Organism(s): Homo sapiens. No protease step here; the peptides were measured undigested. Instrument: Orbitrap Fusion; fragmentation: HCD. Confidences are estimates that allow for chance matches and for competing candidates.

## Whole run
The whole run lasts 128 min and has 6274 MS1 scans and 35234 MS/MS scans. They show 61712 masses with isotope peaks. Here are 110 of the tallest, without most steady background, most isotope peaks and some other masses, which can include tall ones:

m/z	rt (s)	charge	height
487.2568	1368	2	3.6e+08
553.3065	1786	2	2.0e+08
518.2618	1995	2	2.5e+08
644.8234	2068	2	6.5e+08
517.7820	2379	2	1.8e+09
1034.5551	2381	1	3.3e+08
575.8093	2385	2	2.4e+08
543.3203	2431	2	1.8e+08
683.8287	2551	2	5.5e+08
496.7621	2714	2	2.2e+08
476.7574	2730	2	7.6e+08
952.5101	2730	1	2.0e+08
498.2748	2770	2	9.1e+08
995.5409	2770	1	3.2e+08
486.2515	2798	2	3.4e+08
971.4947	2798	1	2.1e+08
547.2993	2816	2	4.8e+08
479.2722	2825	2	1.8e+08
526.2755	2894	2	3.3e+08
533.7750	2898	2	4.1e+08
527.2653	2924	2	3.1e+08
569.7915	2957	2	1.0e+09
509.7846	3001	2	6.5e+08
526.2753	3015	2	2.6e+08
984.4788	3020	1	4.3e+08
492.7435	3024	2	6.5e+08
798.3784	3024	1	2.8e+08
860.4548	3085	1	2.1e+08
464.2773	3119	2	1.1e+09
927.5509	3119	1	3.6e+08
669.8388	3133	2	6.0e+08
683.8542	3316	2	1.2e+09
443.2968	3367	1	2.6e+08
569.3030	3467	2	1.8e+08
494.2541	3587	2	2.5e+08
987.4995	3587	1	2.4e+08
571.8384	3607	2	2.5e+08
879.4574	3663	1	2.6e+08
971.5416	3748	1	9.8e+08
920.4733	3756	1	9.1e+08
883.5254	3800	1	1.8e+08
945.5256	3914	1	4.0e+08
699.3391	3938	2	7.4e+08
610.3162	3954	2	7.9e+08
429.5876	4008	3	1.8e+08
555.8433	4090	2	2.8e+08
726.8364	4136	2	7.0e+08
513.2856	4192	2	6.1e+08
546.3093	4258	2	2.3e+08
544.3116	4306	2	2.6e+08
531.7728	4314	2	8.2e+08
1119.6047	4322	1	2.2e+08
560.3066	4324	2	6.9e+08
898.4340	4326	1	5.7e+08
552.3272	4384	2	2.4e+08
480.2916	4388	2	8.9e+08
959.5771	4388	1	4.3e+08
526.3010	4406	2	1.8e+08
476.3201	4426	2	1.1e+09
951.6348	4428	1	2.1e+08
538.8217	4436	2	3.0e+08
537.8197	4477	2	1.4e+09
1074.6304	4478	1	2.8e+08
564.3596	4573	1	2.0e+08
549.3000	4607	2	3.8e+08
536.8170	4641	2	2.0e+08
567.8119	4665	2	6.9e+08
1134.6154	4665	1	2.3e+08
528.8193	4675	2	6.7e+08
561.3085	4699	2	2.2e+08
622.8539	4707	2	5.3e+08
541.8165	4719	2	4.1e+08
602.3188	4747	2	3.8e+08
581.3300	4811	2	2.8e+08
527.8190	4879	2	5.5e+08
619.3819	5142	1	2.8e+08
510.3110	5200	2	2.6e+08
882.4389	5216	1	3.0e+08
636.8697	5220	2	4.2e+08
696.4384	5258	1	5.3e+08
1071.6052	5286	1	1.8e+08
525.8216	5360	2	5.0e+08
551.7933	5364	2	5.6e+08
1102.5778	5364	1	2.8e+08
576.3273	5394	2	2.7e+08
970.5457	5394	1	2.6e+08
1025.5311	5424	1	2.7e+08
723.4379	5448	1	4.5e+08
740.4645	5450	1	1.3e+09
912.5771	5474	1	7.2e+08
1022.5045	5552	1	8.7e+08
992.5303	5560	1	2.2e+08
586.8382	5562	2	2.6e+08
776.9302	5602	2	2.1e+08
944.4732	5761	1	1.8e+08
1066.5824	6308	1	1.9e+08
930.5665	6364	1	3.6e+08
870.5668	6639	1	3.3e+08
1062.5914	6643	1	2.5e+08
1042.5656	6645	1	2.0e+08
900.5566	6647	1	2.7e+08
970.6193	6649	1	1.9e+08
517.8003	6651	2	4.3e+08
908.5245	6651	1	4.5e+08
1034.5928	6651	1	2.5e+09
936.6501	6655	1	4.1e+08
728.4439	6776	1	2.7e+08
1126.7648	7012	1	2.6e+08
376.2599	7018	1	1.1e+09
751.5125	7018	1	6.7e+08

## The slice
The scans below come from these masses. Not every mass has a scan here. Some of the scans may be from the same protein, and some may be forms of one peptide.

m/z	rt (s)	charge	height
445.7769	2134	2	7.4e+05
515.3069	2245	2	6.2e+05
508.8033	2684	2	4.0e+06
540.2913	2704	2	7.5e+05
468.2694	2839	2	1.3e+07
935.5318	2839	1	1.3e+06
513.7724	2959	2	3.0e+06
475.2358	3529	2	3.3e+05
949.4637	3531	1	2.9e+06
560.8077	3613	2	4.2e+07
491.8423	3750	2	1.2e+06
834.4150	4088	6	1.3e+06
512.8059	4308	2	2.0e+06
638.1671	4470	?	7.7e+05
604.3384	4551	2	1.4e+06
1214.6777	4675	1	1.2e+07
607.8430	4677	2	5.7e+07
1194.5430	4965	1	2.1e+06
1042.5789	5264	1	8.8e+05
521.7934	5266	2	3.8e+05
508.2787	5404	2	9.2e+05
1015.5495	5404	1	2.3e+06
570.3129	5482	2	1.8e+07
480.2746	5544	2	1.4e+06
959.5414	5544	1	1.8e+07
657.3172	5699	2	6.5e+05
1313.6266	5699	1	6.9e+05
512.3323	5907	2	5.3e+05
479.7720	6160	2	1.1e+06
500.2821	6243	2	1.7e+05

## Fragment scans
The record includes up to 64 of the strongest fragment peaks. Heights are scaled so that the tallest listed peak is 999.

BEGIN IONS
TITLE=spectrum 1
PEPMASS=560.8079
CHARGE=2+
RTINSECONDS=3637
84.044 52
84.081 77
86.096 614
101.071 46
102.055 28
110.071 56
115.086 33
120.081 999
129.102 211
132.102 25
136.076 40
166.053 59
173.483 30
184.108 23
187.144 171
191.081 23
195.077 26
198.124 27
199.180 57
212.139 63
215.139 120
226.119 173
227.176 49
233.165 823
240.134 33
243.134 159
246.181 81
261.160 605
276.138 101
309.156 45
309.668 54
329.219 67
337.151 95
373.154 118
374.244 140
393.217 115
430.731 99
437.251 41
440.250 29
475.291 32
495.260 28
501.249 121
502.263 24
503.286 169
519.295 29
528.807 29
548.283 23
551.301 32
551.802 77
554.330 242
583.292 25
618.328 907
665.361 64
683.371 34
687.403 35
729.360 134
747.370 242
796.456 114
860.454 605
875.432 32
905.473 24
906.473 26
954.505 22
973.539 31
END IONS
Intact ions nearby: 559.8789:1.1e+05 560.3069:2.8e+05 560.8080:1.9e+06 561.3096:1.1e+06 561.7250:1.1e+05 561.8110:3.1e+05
Suggested sequence: FLLEPQM(ox)KV
Conf.: 0.99
Next best: none
Peaks accounted for: 246.18 [y2], 393.22 [y3], 618.33 [y5], 309.67 [y5 2+], 747.37 [y6], 860.45 [y7], 430.73 [y7 2+], 973.54 [y8], 261.16 [b2], 374.24 [b3], 503.29 [b4], 875.43 [b7], 502.26 [b8 2+], 329.22 [y3-CH4SO], 554.33 [y5-CH4SO], 683.37 [y6-CH4SO], 729.36 [y6-H2O], 796.46 [y7-CH4SO], 233.17 [a2], 475.29 [a4], 528.81 [p-CH4SO 2+], 551.80 [p-H2O 2+], 198.12 [int PQ-CO], 199.18 [int LL-CO], 215.14 [int LE-CO], 226.12 [int PQ], 227.18 [int LL], 243.13 [int LE], 276.14 [int M(ox)K], 373.15 [int PQM(ox)], 501.25 [int PQM(ox)K], 84.04 [imm. E-H2O], 84.08 [imm. K-NH3], 86.10 [imm. L/I], 101.07 [imm. Q], 102.06 [imm. E], 120.08 [imm. F]

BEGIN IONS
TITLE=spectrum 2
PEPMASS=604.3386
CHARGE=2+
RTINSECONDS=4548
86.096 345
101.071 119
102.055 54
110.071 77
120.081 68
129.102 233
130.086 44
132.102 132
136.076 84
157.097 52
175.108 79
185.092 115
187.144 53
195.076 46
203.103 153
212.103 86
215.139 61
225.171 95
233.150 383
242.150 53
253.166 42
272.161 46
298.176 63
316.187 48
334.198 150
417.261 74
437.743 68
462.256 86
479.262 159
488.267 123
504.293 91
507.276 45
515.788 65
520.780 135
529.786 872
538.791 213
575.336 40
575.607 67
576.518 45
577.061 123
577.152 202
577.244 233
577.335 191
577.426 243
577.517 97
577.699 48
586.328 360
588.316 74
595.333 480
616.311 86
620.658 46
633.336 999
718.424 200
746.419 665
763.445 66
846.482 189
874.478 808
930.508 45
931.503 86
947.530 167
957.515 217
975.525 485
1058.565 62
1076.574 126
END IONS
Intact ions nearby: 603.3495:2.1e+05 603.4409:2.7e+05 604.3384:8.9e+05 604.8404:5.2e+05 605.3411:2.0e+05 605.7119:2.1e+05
Suggested sequence: RLFSEIQTTL
Conf.: 0.99
Next best: none
Peaks accounted for: 132.10 [y1], 233.15 [y2], 334.20 [y3], 462.26 [y4], 575.34 [y5], 417.26 [b3], 504.29 [b4], 633.34 [b5], 746.42 [b6], 874.48 [b7], 437.74 [b7 2+], 975.53 [b8], 488.27 [b8 2+], 1076.57 [b9], 538.79 [b9 2+], 215.14 [y2-H2O], 316.19 [y3-H2O], 253.17 [b2-NH3], 616.31 [b5-NH3], 957.52 [b8-H2O], 479.26 [b8-H2O 2+], 1058.57 [b9-H2O], 529.79 [b9-H2O 2+], 718.42 [a6], 846.48 [a7], 947.53 [a8], 595.33 [p-H2O 2+], 175.11 [int TT-CO], 185.09 [int TT-H2O], 203.10 [int TT], 242.15 [int IQ], 86.10 [imm. L/I], 101.07 [imm. Q], 102.06 [imm. E], 120.08 [imm. F]

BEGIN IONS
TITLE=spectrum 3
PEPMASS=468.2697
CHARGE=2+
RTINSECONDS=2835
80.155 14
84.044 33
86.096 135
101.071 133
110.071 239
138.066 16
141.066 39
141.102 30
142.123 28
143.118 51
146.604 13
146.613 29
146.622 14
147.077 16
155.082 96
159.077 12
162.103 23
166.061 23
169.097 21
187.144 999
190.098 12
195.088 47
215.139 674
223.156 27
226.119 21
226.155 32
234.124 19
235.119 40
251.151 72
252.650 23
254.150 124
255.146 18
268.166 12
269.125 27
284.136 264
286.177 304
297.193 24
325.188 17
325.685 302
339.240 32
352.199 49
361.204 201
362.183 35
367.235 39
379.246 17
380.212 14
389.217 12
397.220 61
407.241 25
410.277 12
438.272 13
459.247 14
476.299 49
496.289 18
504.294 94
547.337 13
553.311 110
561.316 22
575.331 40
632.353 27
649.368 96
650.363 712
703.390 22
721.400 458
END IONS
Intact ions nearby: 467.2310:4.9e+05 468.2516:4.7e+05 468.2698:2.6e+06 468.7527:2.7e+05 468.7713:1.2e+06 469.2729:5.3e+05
Suggested sequence: TLAPGVLHGA
Conf.: 0.99
Next best: none
Peaks accounted for: 147.08 [y2], 284.14 [y3], 397.22 [y4], 496.29 [y5], 553.31 [y6], 650.36 [y7], 325.69 [y7 2+], 721.40 [y8], 361.20 [y8 2+], 215.14 [b2], 286.18 [b3], 268.17 [b3-H2O], 187.14 [a2], 141.10 [int AP-CO], 155.08 [int PG], 169.10 [int AP], 195.09 [int HG], 223.16 [int LH-CO], 226.12 [int APG], 251.15 [int LH], 254.15 [int PGV], 325.19 [int APGV], 367.24 [int PGVL], 407.24 [int GVLH], 504.29 [int PGVLH], 561.32 [int PGVLHG], 86.10 [imm. L/I], 110.07 [imm. H]

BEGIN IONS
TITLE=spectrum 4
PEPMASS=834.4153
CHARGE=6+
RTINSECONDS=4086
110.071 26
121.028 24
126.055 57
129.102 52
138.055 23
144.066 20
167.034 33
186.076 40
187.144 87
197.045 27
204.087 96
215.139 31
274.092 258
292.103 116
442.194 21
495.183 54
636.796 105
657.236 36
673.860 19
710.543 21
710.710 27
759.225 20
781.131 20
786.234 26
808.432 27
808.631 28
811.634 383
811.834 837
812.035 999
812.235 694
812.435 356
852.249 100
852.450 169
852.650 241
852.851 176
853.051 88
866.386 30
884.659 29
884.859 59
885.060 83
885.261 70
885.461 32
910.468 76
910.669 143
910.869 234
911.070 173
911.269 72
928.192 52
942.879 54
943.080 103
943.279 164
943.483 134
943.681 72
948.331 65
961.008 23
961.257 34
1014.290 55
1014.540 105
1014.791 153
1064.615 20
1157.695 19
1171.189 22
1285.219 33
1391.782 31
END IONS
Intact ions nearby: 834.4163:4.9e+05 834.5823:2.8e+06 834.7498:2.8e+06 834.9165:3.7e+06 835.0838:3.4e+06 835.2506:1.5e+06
Suggested sequence: unassigned

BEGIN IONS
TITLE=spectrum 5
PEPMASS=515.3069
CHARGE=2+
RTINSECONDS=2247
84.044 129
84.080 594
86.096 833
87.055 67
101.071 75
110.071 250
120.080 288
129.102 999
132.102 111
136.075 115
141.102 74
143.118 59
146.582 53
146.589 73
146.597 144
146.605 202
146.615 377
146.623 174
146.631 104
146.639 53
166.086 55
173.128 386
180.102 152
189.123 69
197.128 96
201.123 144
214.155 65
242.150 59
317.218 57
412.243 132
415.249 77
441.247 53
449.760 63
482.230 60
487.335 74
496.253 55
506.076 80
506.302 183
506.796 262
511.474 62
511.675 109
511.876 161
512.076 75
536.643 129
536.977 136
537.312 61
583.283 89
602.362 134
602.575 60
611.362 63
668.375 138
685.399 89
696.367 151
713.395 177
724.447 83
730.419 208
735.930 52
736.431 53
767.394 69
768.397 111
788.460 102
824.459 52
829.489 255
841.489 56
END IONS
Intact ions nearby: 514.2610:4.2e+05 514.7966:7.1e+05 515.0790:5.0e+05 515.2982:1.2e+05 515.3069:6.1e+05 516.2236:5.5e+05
Suggested sequence: QLDRSIKGL
Conf.: 0.99
Next best: none
Peaks accounted for: 132.10 [y1], 189.12 [y2], 317.22 [y3], 788.46 [y7], 242.15 [b2], 713.40 [b6], 841.49 [b7], 449.76 [b8 2+], 496.25 [b4-NH3], 583.28 [b5-NH3], 696.37 [b6-NH3], 824.46 [b7-NH3], 412.24 [b7-H2O 2+], 441.25 [b8-NH3 2+], 101.07 [a1], 214.16 [a2], 685.40 [a6], 506.30 [p-H2O 2+], 506.80 [p-NH3 2+], 84.04 [imm. Q-NH3], 84.08 [imm. K-NH3], 86.10 [imm. L/I]

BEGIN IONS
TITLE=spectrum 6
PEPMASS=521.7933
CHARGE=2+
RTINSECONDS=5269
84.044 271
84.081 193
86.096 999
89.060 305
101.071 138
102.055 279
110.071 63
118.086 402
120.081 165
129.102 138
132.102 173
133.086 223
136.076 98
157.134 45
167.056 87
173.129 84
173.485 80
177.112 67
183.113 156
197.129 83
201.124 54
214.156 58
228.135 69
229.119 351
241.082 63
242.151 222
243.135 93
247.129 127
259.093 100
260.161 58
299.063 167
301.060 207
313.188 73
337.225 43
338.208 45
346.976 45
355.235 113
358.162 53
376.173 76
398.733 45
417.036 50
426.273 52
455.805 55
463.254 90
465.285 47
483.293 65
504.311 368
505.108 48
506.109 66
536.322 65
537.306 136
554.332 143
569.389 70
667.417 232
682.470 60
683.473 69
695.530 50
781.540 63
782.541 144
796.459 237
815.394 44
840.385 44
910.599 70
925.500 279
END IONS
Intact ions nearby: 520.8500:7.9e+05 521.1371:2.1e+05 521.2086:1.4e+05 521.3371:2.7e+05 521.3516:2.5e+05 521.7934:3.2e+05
Suggested sequence: QLIQALEEV
Conf.: 0.99
Next best: none
Peaks accounted for: 118.09 [y1], 247.13 [y2], 376.17 [y3], 242.15 [b2], 355.24 [b3], 483.29 [b4], 554.33 [b5], 667.42 [b6], 796.46 [b7], 925.50 [b8], 229.12 [y2-H2O], 358.16 [y3-H2O], 337.23 [b3-H2O], 338.21 [b3-NH3], 465.29 [b4-H2O], 536.32 [b5-H2O], 537.31 [b5-NH3], 101.07 [a1], 214.16 [a2], 241.08 [int EE-H2O], 243.14 [int LE], 259.09 [int EE], 313.19 [int IQA], 426.27 [int LIQA], 84.04 [imm. E-H2O], 86.10 [imm. L/I], 102.06 [imm. E]

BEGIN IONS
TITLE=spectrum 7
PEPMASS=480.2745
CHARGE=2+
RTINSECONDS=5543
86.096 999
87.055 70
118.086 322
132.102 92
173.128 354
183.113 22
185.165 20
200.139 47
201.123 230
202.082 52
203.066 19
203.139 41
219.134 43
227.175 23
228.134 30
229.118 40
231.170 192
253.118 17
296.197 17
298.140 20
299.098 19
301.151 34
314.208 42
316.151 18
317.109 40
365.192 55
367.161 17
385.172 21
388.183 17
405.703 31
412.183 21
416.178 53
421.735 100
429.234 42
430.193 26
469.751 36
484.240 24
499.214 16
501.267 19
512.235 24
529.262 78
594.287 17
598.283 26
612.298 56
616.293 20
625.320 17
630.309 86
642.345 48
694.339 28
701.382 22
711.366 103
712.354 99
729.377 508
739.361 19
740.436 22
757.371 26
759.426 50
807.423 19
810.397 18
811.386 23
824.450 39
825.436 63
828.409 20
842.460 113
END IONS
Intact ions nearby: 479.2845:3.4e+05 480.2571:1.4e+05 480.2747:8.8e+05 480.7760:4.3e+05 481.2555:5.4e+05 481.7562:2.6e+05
Suggested sequence: SLLDSNVLV
Conf.: 0.99
Next best: none
Peaks accounted for: 118.09 [y1], 231.17 [y2], 759.43 [y7], 201.12 [b2], 314.21 [b3], 429.23 [b4], 630.31 [b6], 729.38 [b7], 842.46 [b8], 183.11 [b2-H2O], 296.20 [b3-H2O], 612.30 [b6-H2O], 711.37 [b7-H2O], 712.35 [b7-NH3], 824.45 [b8-H2O], 825.44 [b8-NH3], 173.13 [a2], 701.38 [a7], 202.08 [int SN], 203.07 [int DS], 227.18 [int LL], 229.12 [int LD], 298.14 [int LDS-H2O], 299.10 [int DSN-H2O], 301.15 [int SNV], 316.15 [int LDS], 317.11 [int DSN], 416.18 [int DSNV], 430.19 [int LDSN], 86.10 [imm. L/I], 87.06 [imm. N]

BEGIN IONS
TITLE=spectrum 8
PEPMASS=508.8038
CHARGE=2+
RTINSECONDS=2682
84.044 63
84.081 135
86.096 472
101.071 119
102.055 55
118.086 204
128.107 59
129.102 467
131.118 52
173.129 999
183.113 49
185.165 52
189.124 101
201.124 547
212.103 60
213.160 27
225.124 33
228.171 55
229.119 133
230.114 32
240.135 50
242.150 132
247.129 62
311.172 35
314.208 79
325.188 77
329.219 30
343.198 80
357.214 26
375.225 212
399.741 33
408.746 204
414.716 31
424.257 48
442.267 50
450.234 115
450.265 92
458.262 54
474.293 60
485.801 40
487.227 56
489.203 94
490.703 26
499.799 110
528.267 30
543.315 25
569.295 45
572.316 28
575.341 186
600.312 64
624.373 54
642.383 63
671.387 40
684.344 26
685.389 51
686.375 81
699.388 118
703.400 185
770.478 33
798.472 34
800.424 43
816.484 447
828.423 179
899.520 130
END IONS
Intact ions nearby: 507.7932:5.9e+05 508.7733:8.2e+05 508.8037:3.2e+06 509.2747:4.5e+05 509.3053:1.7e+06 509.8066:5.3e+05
Suggested sequence: TVIQTVKEV
Conf.: 0.99
Next best: none
Peaks accounted for: 118.09 [y1], 247.13 [y2], 375.23 [y3], 474.29 [y4], 575.34 [y5], 703.40 [y6], 816.48 [y7], 408.75 [y7 2+], 201.12 [b2], 314.21 [b3], 442.27 [b4], 543.32 [b5], 642.38 [b6], 770.48 [b7], 899.52 [b8], 450.27 [b8 2+], 229.12 [y2-H2O], 357.21 [y3-H2O], 685.39 [y6-H2O], 686.38 [y6-NH3], 343.20 [y6-H2O 2+], 798.47 [y7-H2O], 399.74 [y7-H2O 2+], 183.11 [b2-H2O], 424.26 [b4-H2O], 624.37 [b6-H2O], 173.13 [a2], 499.80 [p-H2O 2+], 185.17 [int VI-CO], 212.10 [int QT-H2O], 213.16 [int VI], 228.17 [int VK], 230.11 [int QT], 242.15 [int IQ], 329.22 [int TVK], 458.26 [int TVKE], 84.04 [imm. E-H2O], 84.08 [imm. K-NH3], 86.10 [imm. L/I], 101.07 [imm. Q], 102.06 [imm. E]

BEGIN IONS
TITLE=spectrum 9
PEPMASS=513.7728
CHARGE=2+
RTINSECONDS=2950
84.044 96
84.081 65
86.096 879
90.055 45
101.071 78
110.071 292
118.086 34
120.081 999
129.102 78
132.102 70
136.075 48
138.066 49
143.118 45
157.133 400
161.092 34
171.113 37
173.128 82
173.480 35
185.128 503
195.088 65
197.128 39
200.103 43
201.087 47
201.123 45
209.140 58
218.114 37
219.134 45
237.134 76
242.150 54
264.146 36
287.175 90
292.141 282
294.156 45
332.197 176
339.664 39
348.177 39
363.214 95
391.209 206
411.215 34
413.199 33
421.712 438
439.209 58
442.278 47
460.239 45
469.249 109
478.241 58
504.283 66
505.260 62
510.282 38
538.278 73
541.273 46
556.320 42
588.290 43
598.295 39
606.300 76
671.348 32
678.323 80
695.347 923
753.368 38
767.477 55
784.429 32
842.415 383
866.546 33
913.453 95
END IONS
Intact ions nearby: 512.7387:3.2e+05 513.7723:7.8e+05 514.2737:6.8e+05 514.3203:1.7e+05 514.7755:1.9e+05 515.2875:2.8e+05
Suggested sequence: LAFPGHVSQA
Conf.: 0.99
Next best: none
Peaks accounted for: 90.06 [y1], 218.11 [y2], 541.27 [y5], 598.30 [y6], 695.35 [y7], 348.18 [y7 2+], 842.42 [y8], 421.71 [y8 2+], 913.45 [y9], 185.13 [b2], 332.20 [b3], 469.25 [b9 2+], 200.10 [y2-H2O], 201.09 [y2-NH3], 678.32 [y7-NH3], 339.66 [y7-NH3 2+], 413.20 [y8-NH3 2+], 460.24 [b9-H2O 2+], 157.13 [a2], 505.26 [p-NH3 2+], 195.09 [int GH], 209.14 [int HV-CO], 237.13 [int HV], 292.14 [int PGH], 294.16 [int GHV], 391.21 [int PGHV], 439.21 [int FPGH], 478.24 [int PGHVS], 606.30 [int PGHVSQ], 84.04 [imm. Q-NH3], 86.10 [imm. L/I], 101.07 [imm. Q], 110.07 [imm. H], 120.08 [imm. F]

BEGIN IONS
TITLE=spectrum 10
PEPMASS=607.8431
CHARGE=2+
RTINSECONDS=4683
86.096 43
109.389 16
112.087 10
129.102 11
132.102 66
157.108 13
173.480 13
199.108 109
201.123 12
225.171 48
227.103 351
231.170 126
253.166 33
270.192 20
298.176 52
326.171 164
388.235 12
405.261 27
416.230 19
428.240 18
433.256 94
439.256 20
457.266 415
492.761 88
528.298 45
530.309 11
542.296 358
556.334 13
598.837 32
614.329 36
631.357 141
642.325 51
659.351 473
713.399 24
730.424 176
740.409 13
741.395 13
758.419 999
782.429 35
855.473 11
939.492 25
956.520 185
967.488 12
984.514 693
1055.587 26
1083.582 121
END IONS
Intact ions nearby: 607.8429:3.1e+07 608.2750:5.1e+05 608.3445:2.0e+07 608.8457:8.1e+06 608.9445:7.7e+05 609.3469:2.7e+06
Suggested sequence: RLYPEVPEVL
Conf.: 0.99
Next best: none
Peaks accounted for: 132.10 [y1], 231.17 [y2], 457.27 [y4], 556.33 [y5], 782.43 [y7], 270.19 [b2], 433.26 [b3], 530.31 [b4], 659.35 [b5], 758.42 [b6], 855.47 [b7], 428.24 [b7 2+], 984.51 [b8], 492.76 [b8 2+], 1083.58 [b9], 542.30 [b9 2+], 439.26 [y4-H2O], 253.17 [b2-NH3], 416.23 [b3-NH3], 642.33 [b5-NH3], 740.41 [b6-H2O], 741.40 [b6-NH3], 967.49 [b8-NH3], 405.26 [a3], 631.36 [a5], 730.42 [a6], 956.52 [a8], 1055.59 [a9], 598.84 [p-H2O 2+], 199.11 [int PE-CO], 227.10 [int PE], 326.17 [int PEV], 86.10 [imm. L/I], 112.09 [imm. R-NH3]

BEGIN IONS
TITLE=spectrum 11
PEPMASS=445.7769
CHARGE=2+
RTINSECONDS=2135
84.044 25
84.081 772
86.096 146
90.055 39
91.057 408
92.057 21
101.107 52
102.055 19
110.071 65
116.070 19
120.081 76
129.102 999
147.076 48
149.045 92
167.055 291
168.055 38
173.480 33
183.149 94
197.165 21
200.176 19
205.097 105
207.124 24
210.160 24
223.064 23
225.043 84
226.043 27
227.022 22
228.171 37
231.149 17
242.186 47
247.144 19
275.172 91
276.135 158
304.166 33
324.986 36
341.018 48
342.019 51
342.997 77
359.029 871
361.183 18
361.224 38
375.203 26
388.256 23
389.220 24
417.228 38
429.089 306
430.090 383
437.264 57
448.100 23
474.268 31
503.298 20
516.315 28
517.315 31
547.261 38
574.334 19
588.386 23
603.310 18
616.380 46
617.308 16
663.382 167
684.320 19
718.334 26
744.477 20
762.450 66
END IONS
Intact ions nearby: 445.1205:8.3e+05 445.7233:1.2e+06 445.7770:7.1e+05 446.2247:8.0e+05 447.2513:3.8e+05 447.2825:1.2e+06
Suggested sequence: KVFGALKGA
Conf.: 0.90
Next best: none
Peaks accounted for: 90.06 [y1], 147.08 [y2], 275.17 [y3], 388.26 [y4], 516.32 [y6], 663.38 [y7], 762.45 [y8], 228.17 [b2], 503.30 [b5], 616.38 [b6], 744.48 [b7], 210.16 [b2-H2O], 101.11 [a1], 200.18 [a2], 588.39 [a6], 437.26 [p-NH3 2+], 84.08 [imm. K-NH3], 86.10 [imm. L/I], 120.08 [imm. F]

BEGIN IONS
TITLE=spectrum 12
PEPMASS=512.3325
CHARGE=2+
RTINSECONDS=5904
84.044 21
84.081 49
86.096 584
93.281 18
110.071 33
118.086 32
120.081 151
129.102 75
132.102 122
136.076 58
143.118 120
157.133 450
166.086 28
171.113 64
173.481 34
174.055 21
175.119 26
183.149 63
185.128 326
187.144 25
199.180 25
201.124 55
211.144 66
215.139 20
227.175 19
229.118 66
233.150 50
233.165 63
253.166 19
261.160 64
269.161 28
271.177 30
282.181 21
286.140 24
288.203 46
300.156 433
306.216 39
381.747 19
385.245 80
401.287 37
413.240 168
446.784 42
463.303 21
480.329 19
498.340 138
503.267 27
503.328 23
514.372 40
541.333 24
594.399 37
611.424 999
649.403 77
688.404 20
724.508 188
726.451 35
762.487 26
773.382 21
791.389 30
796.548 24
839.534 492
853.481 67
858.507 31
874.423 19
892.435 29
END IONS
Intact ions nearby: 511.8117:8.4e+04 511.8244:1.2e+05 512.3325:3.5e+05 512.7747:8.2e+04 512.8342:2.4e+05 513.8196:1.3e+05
Suggested sequence: ALDLPLLRI
Conf.: 0.99
Next best: none
Peaks accounted for: 132.10 [y1], 288.20 [y2], 401.29 [y3], 514.37 [y4], 611.42 [y5], 306.22 [y5 2+], 724.51 [y6], 839.53 [y7], 185.13 [b2], 300.16 [b3], 413.24 [b4], 446.78 [b8 2+], 271.18 [y2-NH3], 594.40 [y5-NH3], 157.13 [a2], 385.25 [a4], 503.33 [p-H2O 2+], 183.15 [int LP-CO], 199.18 [int LL-CO], 201.12 [int LD-CO], 211.14 [int LP], 227.18 [int LL], 229.12 [int LD], 480.33 [int PLLR], 86.10 [imm. L/I]

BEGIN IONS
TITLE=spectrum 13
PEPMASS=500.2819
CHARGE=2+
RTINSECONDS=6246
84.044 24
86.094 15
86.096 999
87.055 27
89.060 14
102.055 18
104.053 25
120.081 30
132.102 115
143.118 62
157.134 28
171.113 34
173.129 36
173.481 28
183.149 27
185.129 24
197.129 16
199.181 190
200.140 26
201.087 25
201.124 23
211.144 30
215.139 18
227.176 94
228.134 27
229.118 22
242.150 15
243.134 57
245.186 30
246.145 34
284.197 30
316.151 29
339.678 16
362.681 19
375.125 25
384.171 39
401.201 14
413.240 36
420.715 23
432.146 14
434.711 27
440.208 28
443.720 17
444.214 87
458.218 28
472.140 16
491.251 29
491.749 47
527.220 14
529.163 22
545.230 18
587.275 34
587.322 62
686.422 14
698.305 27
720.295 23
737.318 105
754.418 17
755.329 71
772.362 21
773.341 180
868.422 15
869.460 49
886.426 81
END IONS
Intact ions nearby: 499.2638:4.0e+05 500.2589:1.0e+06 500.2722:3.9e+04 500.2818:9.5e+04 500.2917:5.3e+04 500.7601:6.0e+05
Suggested sequence: GIIEPLMNL
Conf.: 0.99
Next best: none
Peaks accounted for: 132.10 [y1], 246.15 [y2], 587.32 [y5], 171.11 [b2], 284.20 [b3], 413.24 [b4], 754.42 [b7], 228.13 [y2-H2O], 229.12 [y2-NH3], 143.12 [a2], 183.15 [int PL-CO], 199.18 [int II-CO], 211.14 [int PL], 215.14 [int IE-CO], 227.18 [int II], 243.13 [int IE], 84.04 [imm. E-H2O], 86.10 [imm. L/I], 87.06 [imm. N], 102.06 [imm. E], 104.05 [imm. M]

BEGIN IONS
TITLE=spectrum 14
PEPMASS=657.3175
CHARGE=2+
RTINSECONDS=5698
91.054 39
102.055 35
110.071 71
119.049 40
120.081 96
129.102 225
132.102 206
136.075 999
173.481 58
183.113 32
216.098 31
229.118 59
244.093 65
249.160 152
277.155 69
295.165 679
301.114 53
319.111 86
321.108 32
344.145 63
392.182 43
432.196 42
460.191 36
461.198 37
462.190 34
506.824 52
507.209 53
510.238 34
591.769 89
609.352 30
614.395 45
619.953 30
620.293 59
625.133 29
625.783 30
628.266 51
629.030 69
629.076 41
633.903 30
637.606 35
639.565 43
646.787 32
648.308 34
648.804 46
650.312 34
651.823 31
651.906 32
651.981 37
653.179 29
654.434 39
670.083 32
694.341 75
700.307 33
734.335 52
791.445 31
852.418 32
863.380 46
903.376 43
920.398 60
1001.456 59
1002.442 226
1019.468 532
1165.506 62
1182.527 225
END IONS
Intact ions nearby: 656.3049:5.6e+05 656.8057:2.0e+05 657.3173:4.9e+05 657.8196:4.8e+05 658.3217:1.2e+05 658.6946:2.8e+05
Suggested sequence: YLDDLNEGVYI
Conf.: 0.99
Next best: none
Peaks accounted for: 132.10 [y1], 295.17 [y2], 694.34 [y6], 277.16 [b2], 392.18 [b3], 507.21 [b4], 620.29 [b5], 734.34 [b6], 863.38 [b7], 920.40 [b8], 1019.47 [b9], 1182.53 [b10], 903.38 [b8-NH3], 1001.46 [b9-H2O], 1002.44 [b9-NH3], 1165.51 [b10-NH3], 249.16 [a2], 648.31 [p-H2O 2+], 648.80 [p-NH3 2+], 216.10 [int NE-CO], 229.12 [int LD], 244.09 [int NE], 301.11 [int NEG], 344.15 [int LDD], 102.06 [imm. E], 136.08 [imm. Y]

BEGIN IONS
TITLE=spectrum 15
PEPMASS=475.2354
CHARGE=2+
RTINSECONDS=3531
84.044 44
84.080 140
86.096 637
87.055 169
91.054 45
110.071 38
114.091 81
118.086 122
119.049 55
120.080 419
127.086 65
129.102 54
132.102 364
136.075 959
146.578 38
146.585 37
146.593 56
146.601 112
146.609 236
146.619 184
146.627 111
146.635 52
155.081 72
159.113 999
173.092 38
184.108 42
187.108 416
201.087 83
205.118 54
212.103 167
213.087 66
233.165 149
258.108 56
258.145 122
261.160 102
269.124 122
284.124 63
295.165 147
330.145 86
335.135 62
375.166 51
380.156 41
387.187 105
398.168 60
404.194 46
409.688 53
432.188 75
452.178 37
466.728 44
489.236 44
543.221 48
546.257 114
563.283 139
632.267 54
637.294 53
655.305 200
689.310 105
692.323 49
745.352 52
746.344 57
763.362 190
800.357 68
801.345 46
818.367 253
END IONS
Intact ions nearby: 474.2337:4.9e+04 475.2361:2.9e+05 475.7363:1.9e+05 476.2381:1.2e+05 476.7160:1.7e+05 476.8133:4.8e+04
Suggested sequence: SVAEGPNYL
Conf.: 0.99
Next best: none
Peaks accounted for: 132.10 [y1], 295.17 [y2], 563.28 [y5], 692.32 [y6], 763.36 [y7], 187.11 [b2], 258.15 [b3], 387.19 [b4], 655.31 [b7], 818.37 [b8], 114.09 [y1-H2O], 489.24 [y4-NH3], 546.26 [y5-NH3], 745.35 [y7-H2O], 637.29 [b7-H2O], 800.36 [b8-H2O], 801.35 [b8-NH3], 159.11 [a2], 127.09 [int GP-CO], 155.08 [int GP], 173.09 [int AE-CO], 184.11 [int PN-CO], 201.09 [int AE], 212.10 [int PN], 258.11 [int AEG], 269.12 [int GPN], 284.12 [int EGP], 375.17 [int PNY], 398.17 [int EGPN], 432.19 [int GPNY], 84.04 [imm. E-H2O], 86.10 [imm. L/I], 87.06 [imm. N], 136.08 [imm. Y]

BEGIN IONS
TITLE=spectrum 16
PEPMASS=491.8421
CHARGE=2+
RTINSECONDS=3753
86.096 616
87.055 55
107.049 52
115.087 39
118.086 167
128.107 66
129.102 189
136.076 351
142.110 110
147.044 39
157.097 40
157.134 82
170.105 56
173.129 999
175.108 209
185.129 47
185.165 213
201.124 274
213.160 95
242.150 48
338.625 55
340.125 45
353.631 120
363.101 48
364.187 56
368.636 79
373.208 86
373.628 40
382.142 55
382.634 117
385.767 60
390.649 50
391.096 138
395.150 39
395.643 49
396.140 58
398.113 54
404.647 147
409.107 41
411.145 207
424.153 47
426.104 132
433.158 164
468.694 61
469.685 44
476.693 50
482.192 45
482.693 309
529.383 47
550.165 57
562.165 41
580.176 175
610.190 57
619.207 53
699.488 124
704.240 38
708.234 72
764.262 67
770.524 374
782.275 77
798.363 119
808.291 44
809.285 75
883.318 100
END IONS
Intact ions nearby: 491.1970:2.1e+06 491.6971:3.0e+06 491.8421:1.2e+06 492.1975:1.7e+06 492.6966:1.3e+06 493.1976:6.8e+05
Suggested sequence: VLAGLIRKL
Conf.: 0.90
Next best: none
Peaks accounted for: 529.38 [y4], 699.49 [y6], 770.52 [y7], 385.77 [y7 2+], 213.16 [b2], 185.17 [a2], 86.10 [imm. L/I]

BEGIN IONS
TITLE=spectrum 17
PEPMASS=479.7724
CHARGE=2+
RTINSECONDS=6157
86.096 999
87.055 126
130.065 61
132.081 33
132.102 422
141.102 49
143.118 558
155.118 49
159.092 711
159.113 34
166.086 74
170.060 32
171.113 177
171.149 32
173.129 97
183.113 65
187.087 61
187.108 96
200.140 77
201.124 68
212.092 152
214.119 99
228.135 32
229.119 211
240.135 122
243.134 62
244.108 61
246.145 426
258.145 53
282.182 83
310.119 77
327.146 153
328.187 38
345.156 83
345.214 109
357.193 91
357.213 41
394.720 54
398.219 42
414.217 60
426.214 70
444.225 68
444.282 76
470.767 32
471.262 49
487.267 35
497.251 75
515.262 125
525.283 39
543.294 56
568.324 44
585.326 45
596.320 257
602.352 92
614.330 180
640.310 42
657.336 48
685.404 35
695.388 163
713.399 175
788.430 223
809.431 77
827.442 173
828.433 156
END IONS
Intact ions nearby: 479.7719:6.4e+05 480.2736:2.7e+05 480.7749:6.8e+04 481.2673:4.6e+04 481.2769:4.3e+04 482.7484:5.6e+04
Suggested sequence: GLWGTVVNI
Conf.: 0.99
Next best: none
Peaks accounted for: 132.10 [y1], 246.15 [y2], 345.21 [y3], 444.28 [y4], 602.35 [y6], 788.43 [y7], 171.11 [b2], 357.19 [b3], 414.22 [b4], 515.26 [b5], 614.33 [b6], 713.40 [b7], 827.44 [b8], 228.14 [y2-H2O], 229.12 [y2-NH3], 328.19 [y3-NH3], 585.33 [y6-NH3], 497.25 [b5-H2O], 596.32 [b6-H2O], 695.39 [b7-H2O], 809.43 [b8-H2O], 143.12 [a2], 487.27 [a5], 685.40 [a7], 470.77 [p-H2O 2+], 471.26 [p-NH3 2+], 173.13 [int TV-CO], 183.11 [int TV-H2O], 201.12 [int TV], 214.12 [int VN], 240.14 [int GTV-H2O], 244.11 [int WG], 258.15 [int GTV], 327.15 [int WGT-H2O], 345.16 [int WGT], 357.21 [int GTVV], 444.23 [int WGTV], 86.10 [imm. L/I], 87.06 [imm. N], 159.09 [imm. W]

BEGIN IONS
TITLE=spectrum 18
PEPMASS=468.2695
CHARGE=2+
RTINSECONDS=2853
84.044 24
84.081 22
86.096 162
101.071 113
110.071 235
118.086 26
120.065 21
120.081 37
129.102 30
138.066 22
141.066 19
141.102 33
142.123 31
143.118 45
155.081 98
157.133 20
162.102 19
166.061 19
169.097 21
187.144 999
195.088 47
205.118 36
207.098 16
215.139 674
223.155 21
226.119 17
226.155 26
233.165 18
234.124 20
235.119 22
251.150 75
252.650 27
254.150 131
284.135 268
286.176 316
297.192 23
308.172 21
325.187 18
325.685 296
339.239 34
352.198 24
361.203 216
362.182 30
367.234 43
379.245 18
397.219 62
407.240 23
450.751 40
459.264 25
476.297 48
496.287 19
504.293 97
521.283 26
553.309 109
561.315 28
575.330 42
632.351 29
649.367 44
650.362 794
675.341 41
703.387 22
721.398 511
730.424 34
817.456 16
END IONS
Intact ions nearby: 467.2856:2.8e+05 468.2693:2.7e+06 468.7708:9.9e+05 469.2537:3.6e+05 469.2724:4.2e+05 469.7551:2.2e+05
Same precursor as scan 3 and at about the same time. Shared peaks include scan 3's y3, y4, y5, y6, y7, y7 2+, y8 and y8 2+.
Suggested sequence: TLAPGVLHGA
Conf.: 0.99
Next best: none
Peaks accounted for: 284.14 [y3], 397.22 [y4], 496.29 [y5], 553.31 [y6], 650.36 [y7], 325.69 [y7 2+], 721.40 [y8], 361.20 [y8 2+], 215.14 [b2], 286.18 [b3], 187.14 [a2], 459.26 [p-H2O 2+], 141.10 [int AP-CO], 155.08 [int PG], 169.10 [int AP], 195.09 [int HG], 223.16 [int LH-CO], 226.12 [int APG], 251.15 [int LH], 254.15 [int PGV], 308.17 [int LHG], 325.19 [int APGV], 367.23 [int PGVL], 407.24 [int GVLH], 504.29 [int PGVLH], 561.32 [int PGVLHG], 86.10 [imm. L/I], 110.07 [imm. H]

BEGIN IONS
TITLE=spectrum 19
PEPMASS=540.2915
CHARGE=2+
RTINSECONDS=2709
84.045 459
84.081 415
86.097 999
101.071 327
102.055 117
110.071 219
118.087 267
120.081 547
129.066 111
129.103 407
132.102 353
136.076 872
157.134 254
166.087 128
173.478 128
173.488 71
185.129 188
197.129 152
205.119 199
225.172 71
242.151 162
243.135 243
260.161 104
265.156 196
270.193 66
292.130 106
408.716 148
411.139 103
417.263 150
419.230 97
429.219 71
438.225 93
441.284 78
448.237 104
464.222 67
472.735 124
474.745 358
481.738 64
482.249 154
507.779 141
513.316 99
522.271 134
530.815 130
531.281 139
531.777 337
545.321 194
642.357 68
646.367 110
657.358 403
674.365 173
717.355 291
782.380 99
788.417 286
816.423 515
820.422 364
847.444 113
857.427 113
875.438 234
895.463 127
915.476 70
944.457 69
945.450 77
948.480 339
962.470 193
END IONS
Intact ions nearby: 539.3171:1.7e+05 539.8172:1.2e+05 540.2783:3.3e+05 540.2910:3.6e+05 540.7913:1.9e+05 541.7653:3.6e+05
Suggested sequence: KLAQSEYQL
Conf.: 0.98
Next best: none
Peaks accounted for: 132.10 [y1], 260.16 [y2], 441.28 [b4], 657.36 [b6], 820.42 [b7], 948.48 [b8], 474.75 [b8 2+], 242.15 [y2-H2O], 243.14 [y2-NH3], 531.28 [p-H2O 2+], 531.78 [p-NH3 2+], 84.05 [imm. E-H2O], 84.08 [imm. K-NH3], 86.10 [imm. L/I], 101.07 [imm. Q], 102.06 [imm. E], 136.08 [imm. Y]

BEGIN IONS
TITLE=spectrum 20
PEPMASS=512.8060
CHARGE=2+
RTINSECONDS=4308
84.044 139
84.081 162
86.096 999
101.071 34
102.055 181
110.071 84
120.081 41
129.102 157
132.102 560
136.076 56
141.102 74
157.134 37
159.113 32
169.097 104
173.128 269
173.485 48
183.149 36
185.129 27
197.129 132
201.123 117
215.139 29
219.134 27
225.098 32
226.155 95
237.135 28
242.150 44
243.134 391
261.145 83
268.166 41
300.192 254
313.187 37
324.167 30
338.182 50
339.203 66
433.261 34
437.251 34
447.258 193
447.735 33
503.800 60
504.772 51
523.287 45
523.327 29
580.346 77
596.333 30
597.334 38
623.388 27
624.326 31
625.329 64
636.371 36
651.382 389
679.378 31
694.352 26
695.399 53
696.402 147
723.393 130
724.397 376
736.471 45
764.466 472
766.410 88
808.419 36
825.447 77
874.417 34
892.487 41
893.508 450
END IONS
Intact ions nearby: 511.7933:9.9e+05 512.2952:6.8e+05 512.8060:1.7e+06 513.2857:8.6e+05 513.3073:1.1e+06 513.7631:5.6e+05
Suggested sequence: KPSPLGALEL
Conf.: 0.99
Next best: none
Peaks accounted for: 132.10 [y1], 261.15 [y2], 226.16 [b2], 313.19 [b3], 523.33 [b5], 580.35 [b6], 651.38 [b7], 764.47 [b8], 893.51 [b9], 447.26 [b9 2+], 243.13 [y2-H2O], 623.39 [a7], 736.47 [a8], 503.80 [p-H2O 2+], 157.13 [int AL-CO], 185.13 [int AL], 242.15 [int LGA], 268.17 [int PLG], 339.20 [int PLGA], 523.29 [int PSPLGA], 84.04 [imm. E-H2O], 84.08 [imm. K-NH3], 86.10 [imm. L/I], 102.06 [imm. E]

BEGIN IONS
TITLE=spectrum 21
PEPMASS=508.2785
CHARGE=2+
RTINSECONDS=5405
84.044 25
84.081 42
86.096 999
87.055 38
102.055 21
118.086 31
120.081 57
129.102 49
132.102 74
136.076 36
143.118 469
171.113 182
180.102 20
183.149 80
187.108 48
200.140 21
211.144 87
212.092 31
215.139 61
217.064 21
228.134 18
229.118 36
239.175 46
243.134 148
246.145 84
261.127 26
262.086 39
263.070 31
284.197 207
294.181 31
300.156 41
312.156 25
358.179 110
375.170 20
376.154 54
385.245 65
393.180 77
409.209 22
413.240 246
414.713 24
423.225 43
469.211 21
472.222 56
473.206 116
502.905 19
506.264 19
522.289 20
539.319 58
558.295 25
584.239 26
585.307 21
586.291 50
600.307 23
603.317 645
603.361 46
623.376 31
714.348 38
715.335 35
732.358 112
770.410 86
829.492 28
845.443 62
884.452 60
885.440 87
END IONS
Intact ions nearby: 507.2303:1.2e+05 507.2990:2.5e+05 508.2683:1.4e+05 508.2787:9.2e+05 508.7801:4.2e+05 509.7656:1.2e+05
Compared with scan 13, the neutral mass is about 15.99 Da heavier. The peaks in common include scan 13's b2, b3, b4, y1 and y2. Shifted by that mass: scan 13's b7 to 770.41, y5 to 603.32.
Suggested sequence: GIIEPLM(ox)NL
Conf.: 0.99
Next best: none
Peaks accounted for: 132.10 [y1], 246.15 [y2], 393.18 [y3], 506.26 [y4], 603.32 [y5], 732.36 [y6], 845.44 [y7], 171.11 [b2], 284.20 [b3], 413.24 [b4], 623.38 [b6], 770.41 [b7], 884.45 [b8], 228.13 [y2-H2O], 229.12 [y2-NH3], 375.17 [y3-H2O], 376.15 [y3-NH3], 539.32 [y5-CH4SO], 586.29 [y5-NH3], 714.35 [y6-H2O], 715.34 [y6-NH3], 143.12 [a2], 385.25 [a4], 183.15 [int PL-CO], 211.14 [int PL], 215.14 [int IE-CO], 243.13 [int IE], 261.13 [int LM(ox)], 262.09 [int M(ox)N], 358.18 [int PLM(ox)], 472.22 [int PLM(ox)N], 84.04 [imm. E-H2O], 86.10 [imm. L/I], 87.06 [imm. N], 102.06 [imm. E]

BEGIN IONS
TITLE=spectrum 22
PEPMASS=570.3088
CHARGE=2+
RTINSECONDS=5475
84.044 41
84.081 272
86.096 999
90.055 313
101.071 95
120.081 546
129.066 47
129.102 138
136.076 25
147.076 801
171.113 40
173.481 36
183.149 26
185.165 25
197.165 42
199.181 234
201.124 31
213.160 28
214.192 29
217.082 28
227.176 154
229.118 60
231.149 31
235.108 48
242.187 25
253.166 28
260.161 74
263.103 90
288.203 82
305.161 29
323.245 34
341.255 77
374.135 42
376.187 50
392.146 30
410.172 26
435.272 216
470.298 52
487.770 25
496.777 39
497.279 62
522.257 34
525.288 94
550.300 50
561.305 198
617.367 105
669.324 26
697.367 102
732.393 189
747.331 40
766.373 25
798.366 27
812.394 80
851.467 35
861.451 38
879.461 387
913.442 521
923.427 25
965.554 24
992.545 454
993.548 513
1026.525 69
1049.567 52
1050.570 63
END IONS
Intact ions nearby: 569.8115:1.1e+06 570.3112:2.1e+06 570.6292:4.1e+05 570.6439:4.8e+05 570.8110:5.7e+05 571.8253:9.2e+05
Suggested sequence: ILTDFDIRF
Conf.: 0.99
Next best: none
Peaks accounted for: 435.27 [y3], 550.30 [y4], 697.37 [y5], 812.39 [y6], 913.44 [y7], 1026.53 [y8], 227.18 [b2], 487.77 [b8 2+], 305.16 [y2-NH3], 199.18 [a2], 561.31 [p-H2O 2+], 376.19 [int FDI], 86.10 [imm. L/I], 120.08 [imm. F]
Probable co-eluting peptide: KLVEFDFLGA (2+, m/z 569.81): 90.06 [y1], 147.08 [y2], 242.19 [b2], 260.16 [y3], 341.26 [b3], 470.30 [b4], 522.26 [y5], 617.37 [b5], 669.32 [y6], 732.39 [b6], 798.37 [y7], 879.46 [b7], 992.55 [b8], 1049.57 [b9]

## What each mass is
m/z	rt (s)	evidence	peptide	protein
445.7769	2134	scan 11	KVFGALKGA	RPL5
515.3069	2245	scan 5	QLDRSIKGL	EXOC7
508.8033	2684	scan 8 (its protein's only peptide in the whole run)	TVIQTVKEV	DOP1A (rests on one peptide)
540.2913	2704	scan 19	KLAQSEYQL	EXOC7
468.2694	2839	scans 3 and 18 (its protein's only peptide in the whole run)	TLAPGVLHGA	WDR73 (rests on one peptide)
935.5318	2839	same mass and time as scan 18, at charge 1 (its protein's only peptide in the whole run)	TLAPGVLHGA	WDR73 (rests on one peptide)
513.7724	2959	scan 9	LAFPGHVSQA	SECTM1
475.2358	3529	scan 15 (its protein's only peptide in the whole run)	SVAEGPNYL	ZNHIT1 (rests on one peptide)
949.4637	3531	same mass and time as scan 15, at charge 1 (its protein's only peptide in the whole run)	SVAEGPNYL	ZNHIT1 (rests on one peptide)
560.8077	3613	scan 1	FLLEPQM(ox)KV	SECTM1
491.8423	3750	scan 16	VLAGLIRKL	RTTN
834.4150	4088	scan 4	not assigned	-
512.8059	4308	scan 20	KPSPLGALEL	SECTM1
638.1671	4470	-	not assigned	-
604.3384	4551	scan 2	RLFSEIQTTL	WASHC5
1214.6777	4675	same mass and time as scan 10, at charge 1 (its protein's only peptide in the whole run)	RLYPEVPEVL	MDP1 (rests on one peptide)
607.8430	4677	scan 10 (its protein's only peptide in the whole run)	RLYPEVPEVL	MDP1 (rests on one peptide)
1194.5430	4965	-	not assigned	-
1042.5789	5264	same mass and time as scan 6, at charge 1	QLIQALEEV	WASHC5
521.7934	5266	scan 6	QLIQALEEV	WASHC5
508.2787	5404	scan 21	GIIEPLM(ox)NL	KPNA2
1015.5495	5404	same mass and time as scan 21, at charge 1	GIIEPLM(ox)NL	KPNA2
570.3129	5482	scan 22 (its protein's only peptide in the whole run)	ILTDFDIRF	CSNK2A2 (rests on one peptide)
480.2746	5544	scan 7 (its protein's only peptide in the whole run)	SLLDSNVLV	DOP1B (rests on one peptide)
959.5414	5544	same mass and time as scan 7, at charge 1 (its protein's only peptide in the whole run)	SLLDSNVLV	DOP1B (rests on one peptide)
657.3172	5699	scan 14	YLDDLNEGVYI	WASHC5
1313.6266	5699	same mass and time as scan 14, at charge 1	YLDDLNEGVYI	WASHC5
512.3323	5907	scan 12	ALDLPLLRI	WASHC5
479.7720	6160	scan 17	GLWGTVVNI	RTTN
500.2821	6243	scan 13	GIIEPLMNL	KPNA2

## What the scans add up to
- Scans 1, 9 and 20: 3 peptides of Secreted and transmembrane protein 1 (SECTM1, Q8WVN6). These scans cover residues 6-15, 183-191 and 226-235 of its 248 residues.
- Scans 2, 6, 12 and 14: 4 peptides of WASH complex subunit 5 (WASHC5, Q12768). These scans cover residues 112-122, 500-508, 592-600 and 859-868 of its 1159 residues.
- Scans 5 and 19: 2 peptides of Exocyst complex component 7 (EXOC7, Q9UPT5). These scans cover residues 226-234 and 373-381 of its 735 residues.
- Scans 16 and 17: 2 peptides of Rotatin (RTTN, Q86VV8). These scans cover residues 2-10 and 1413-1421 of its 2226 residues.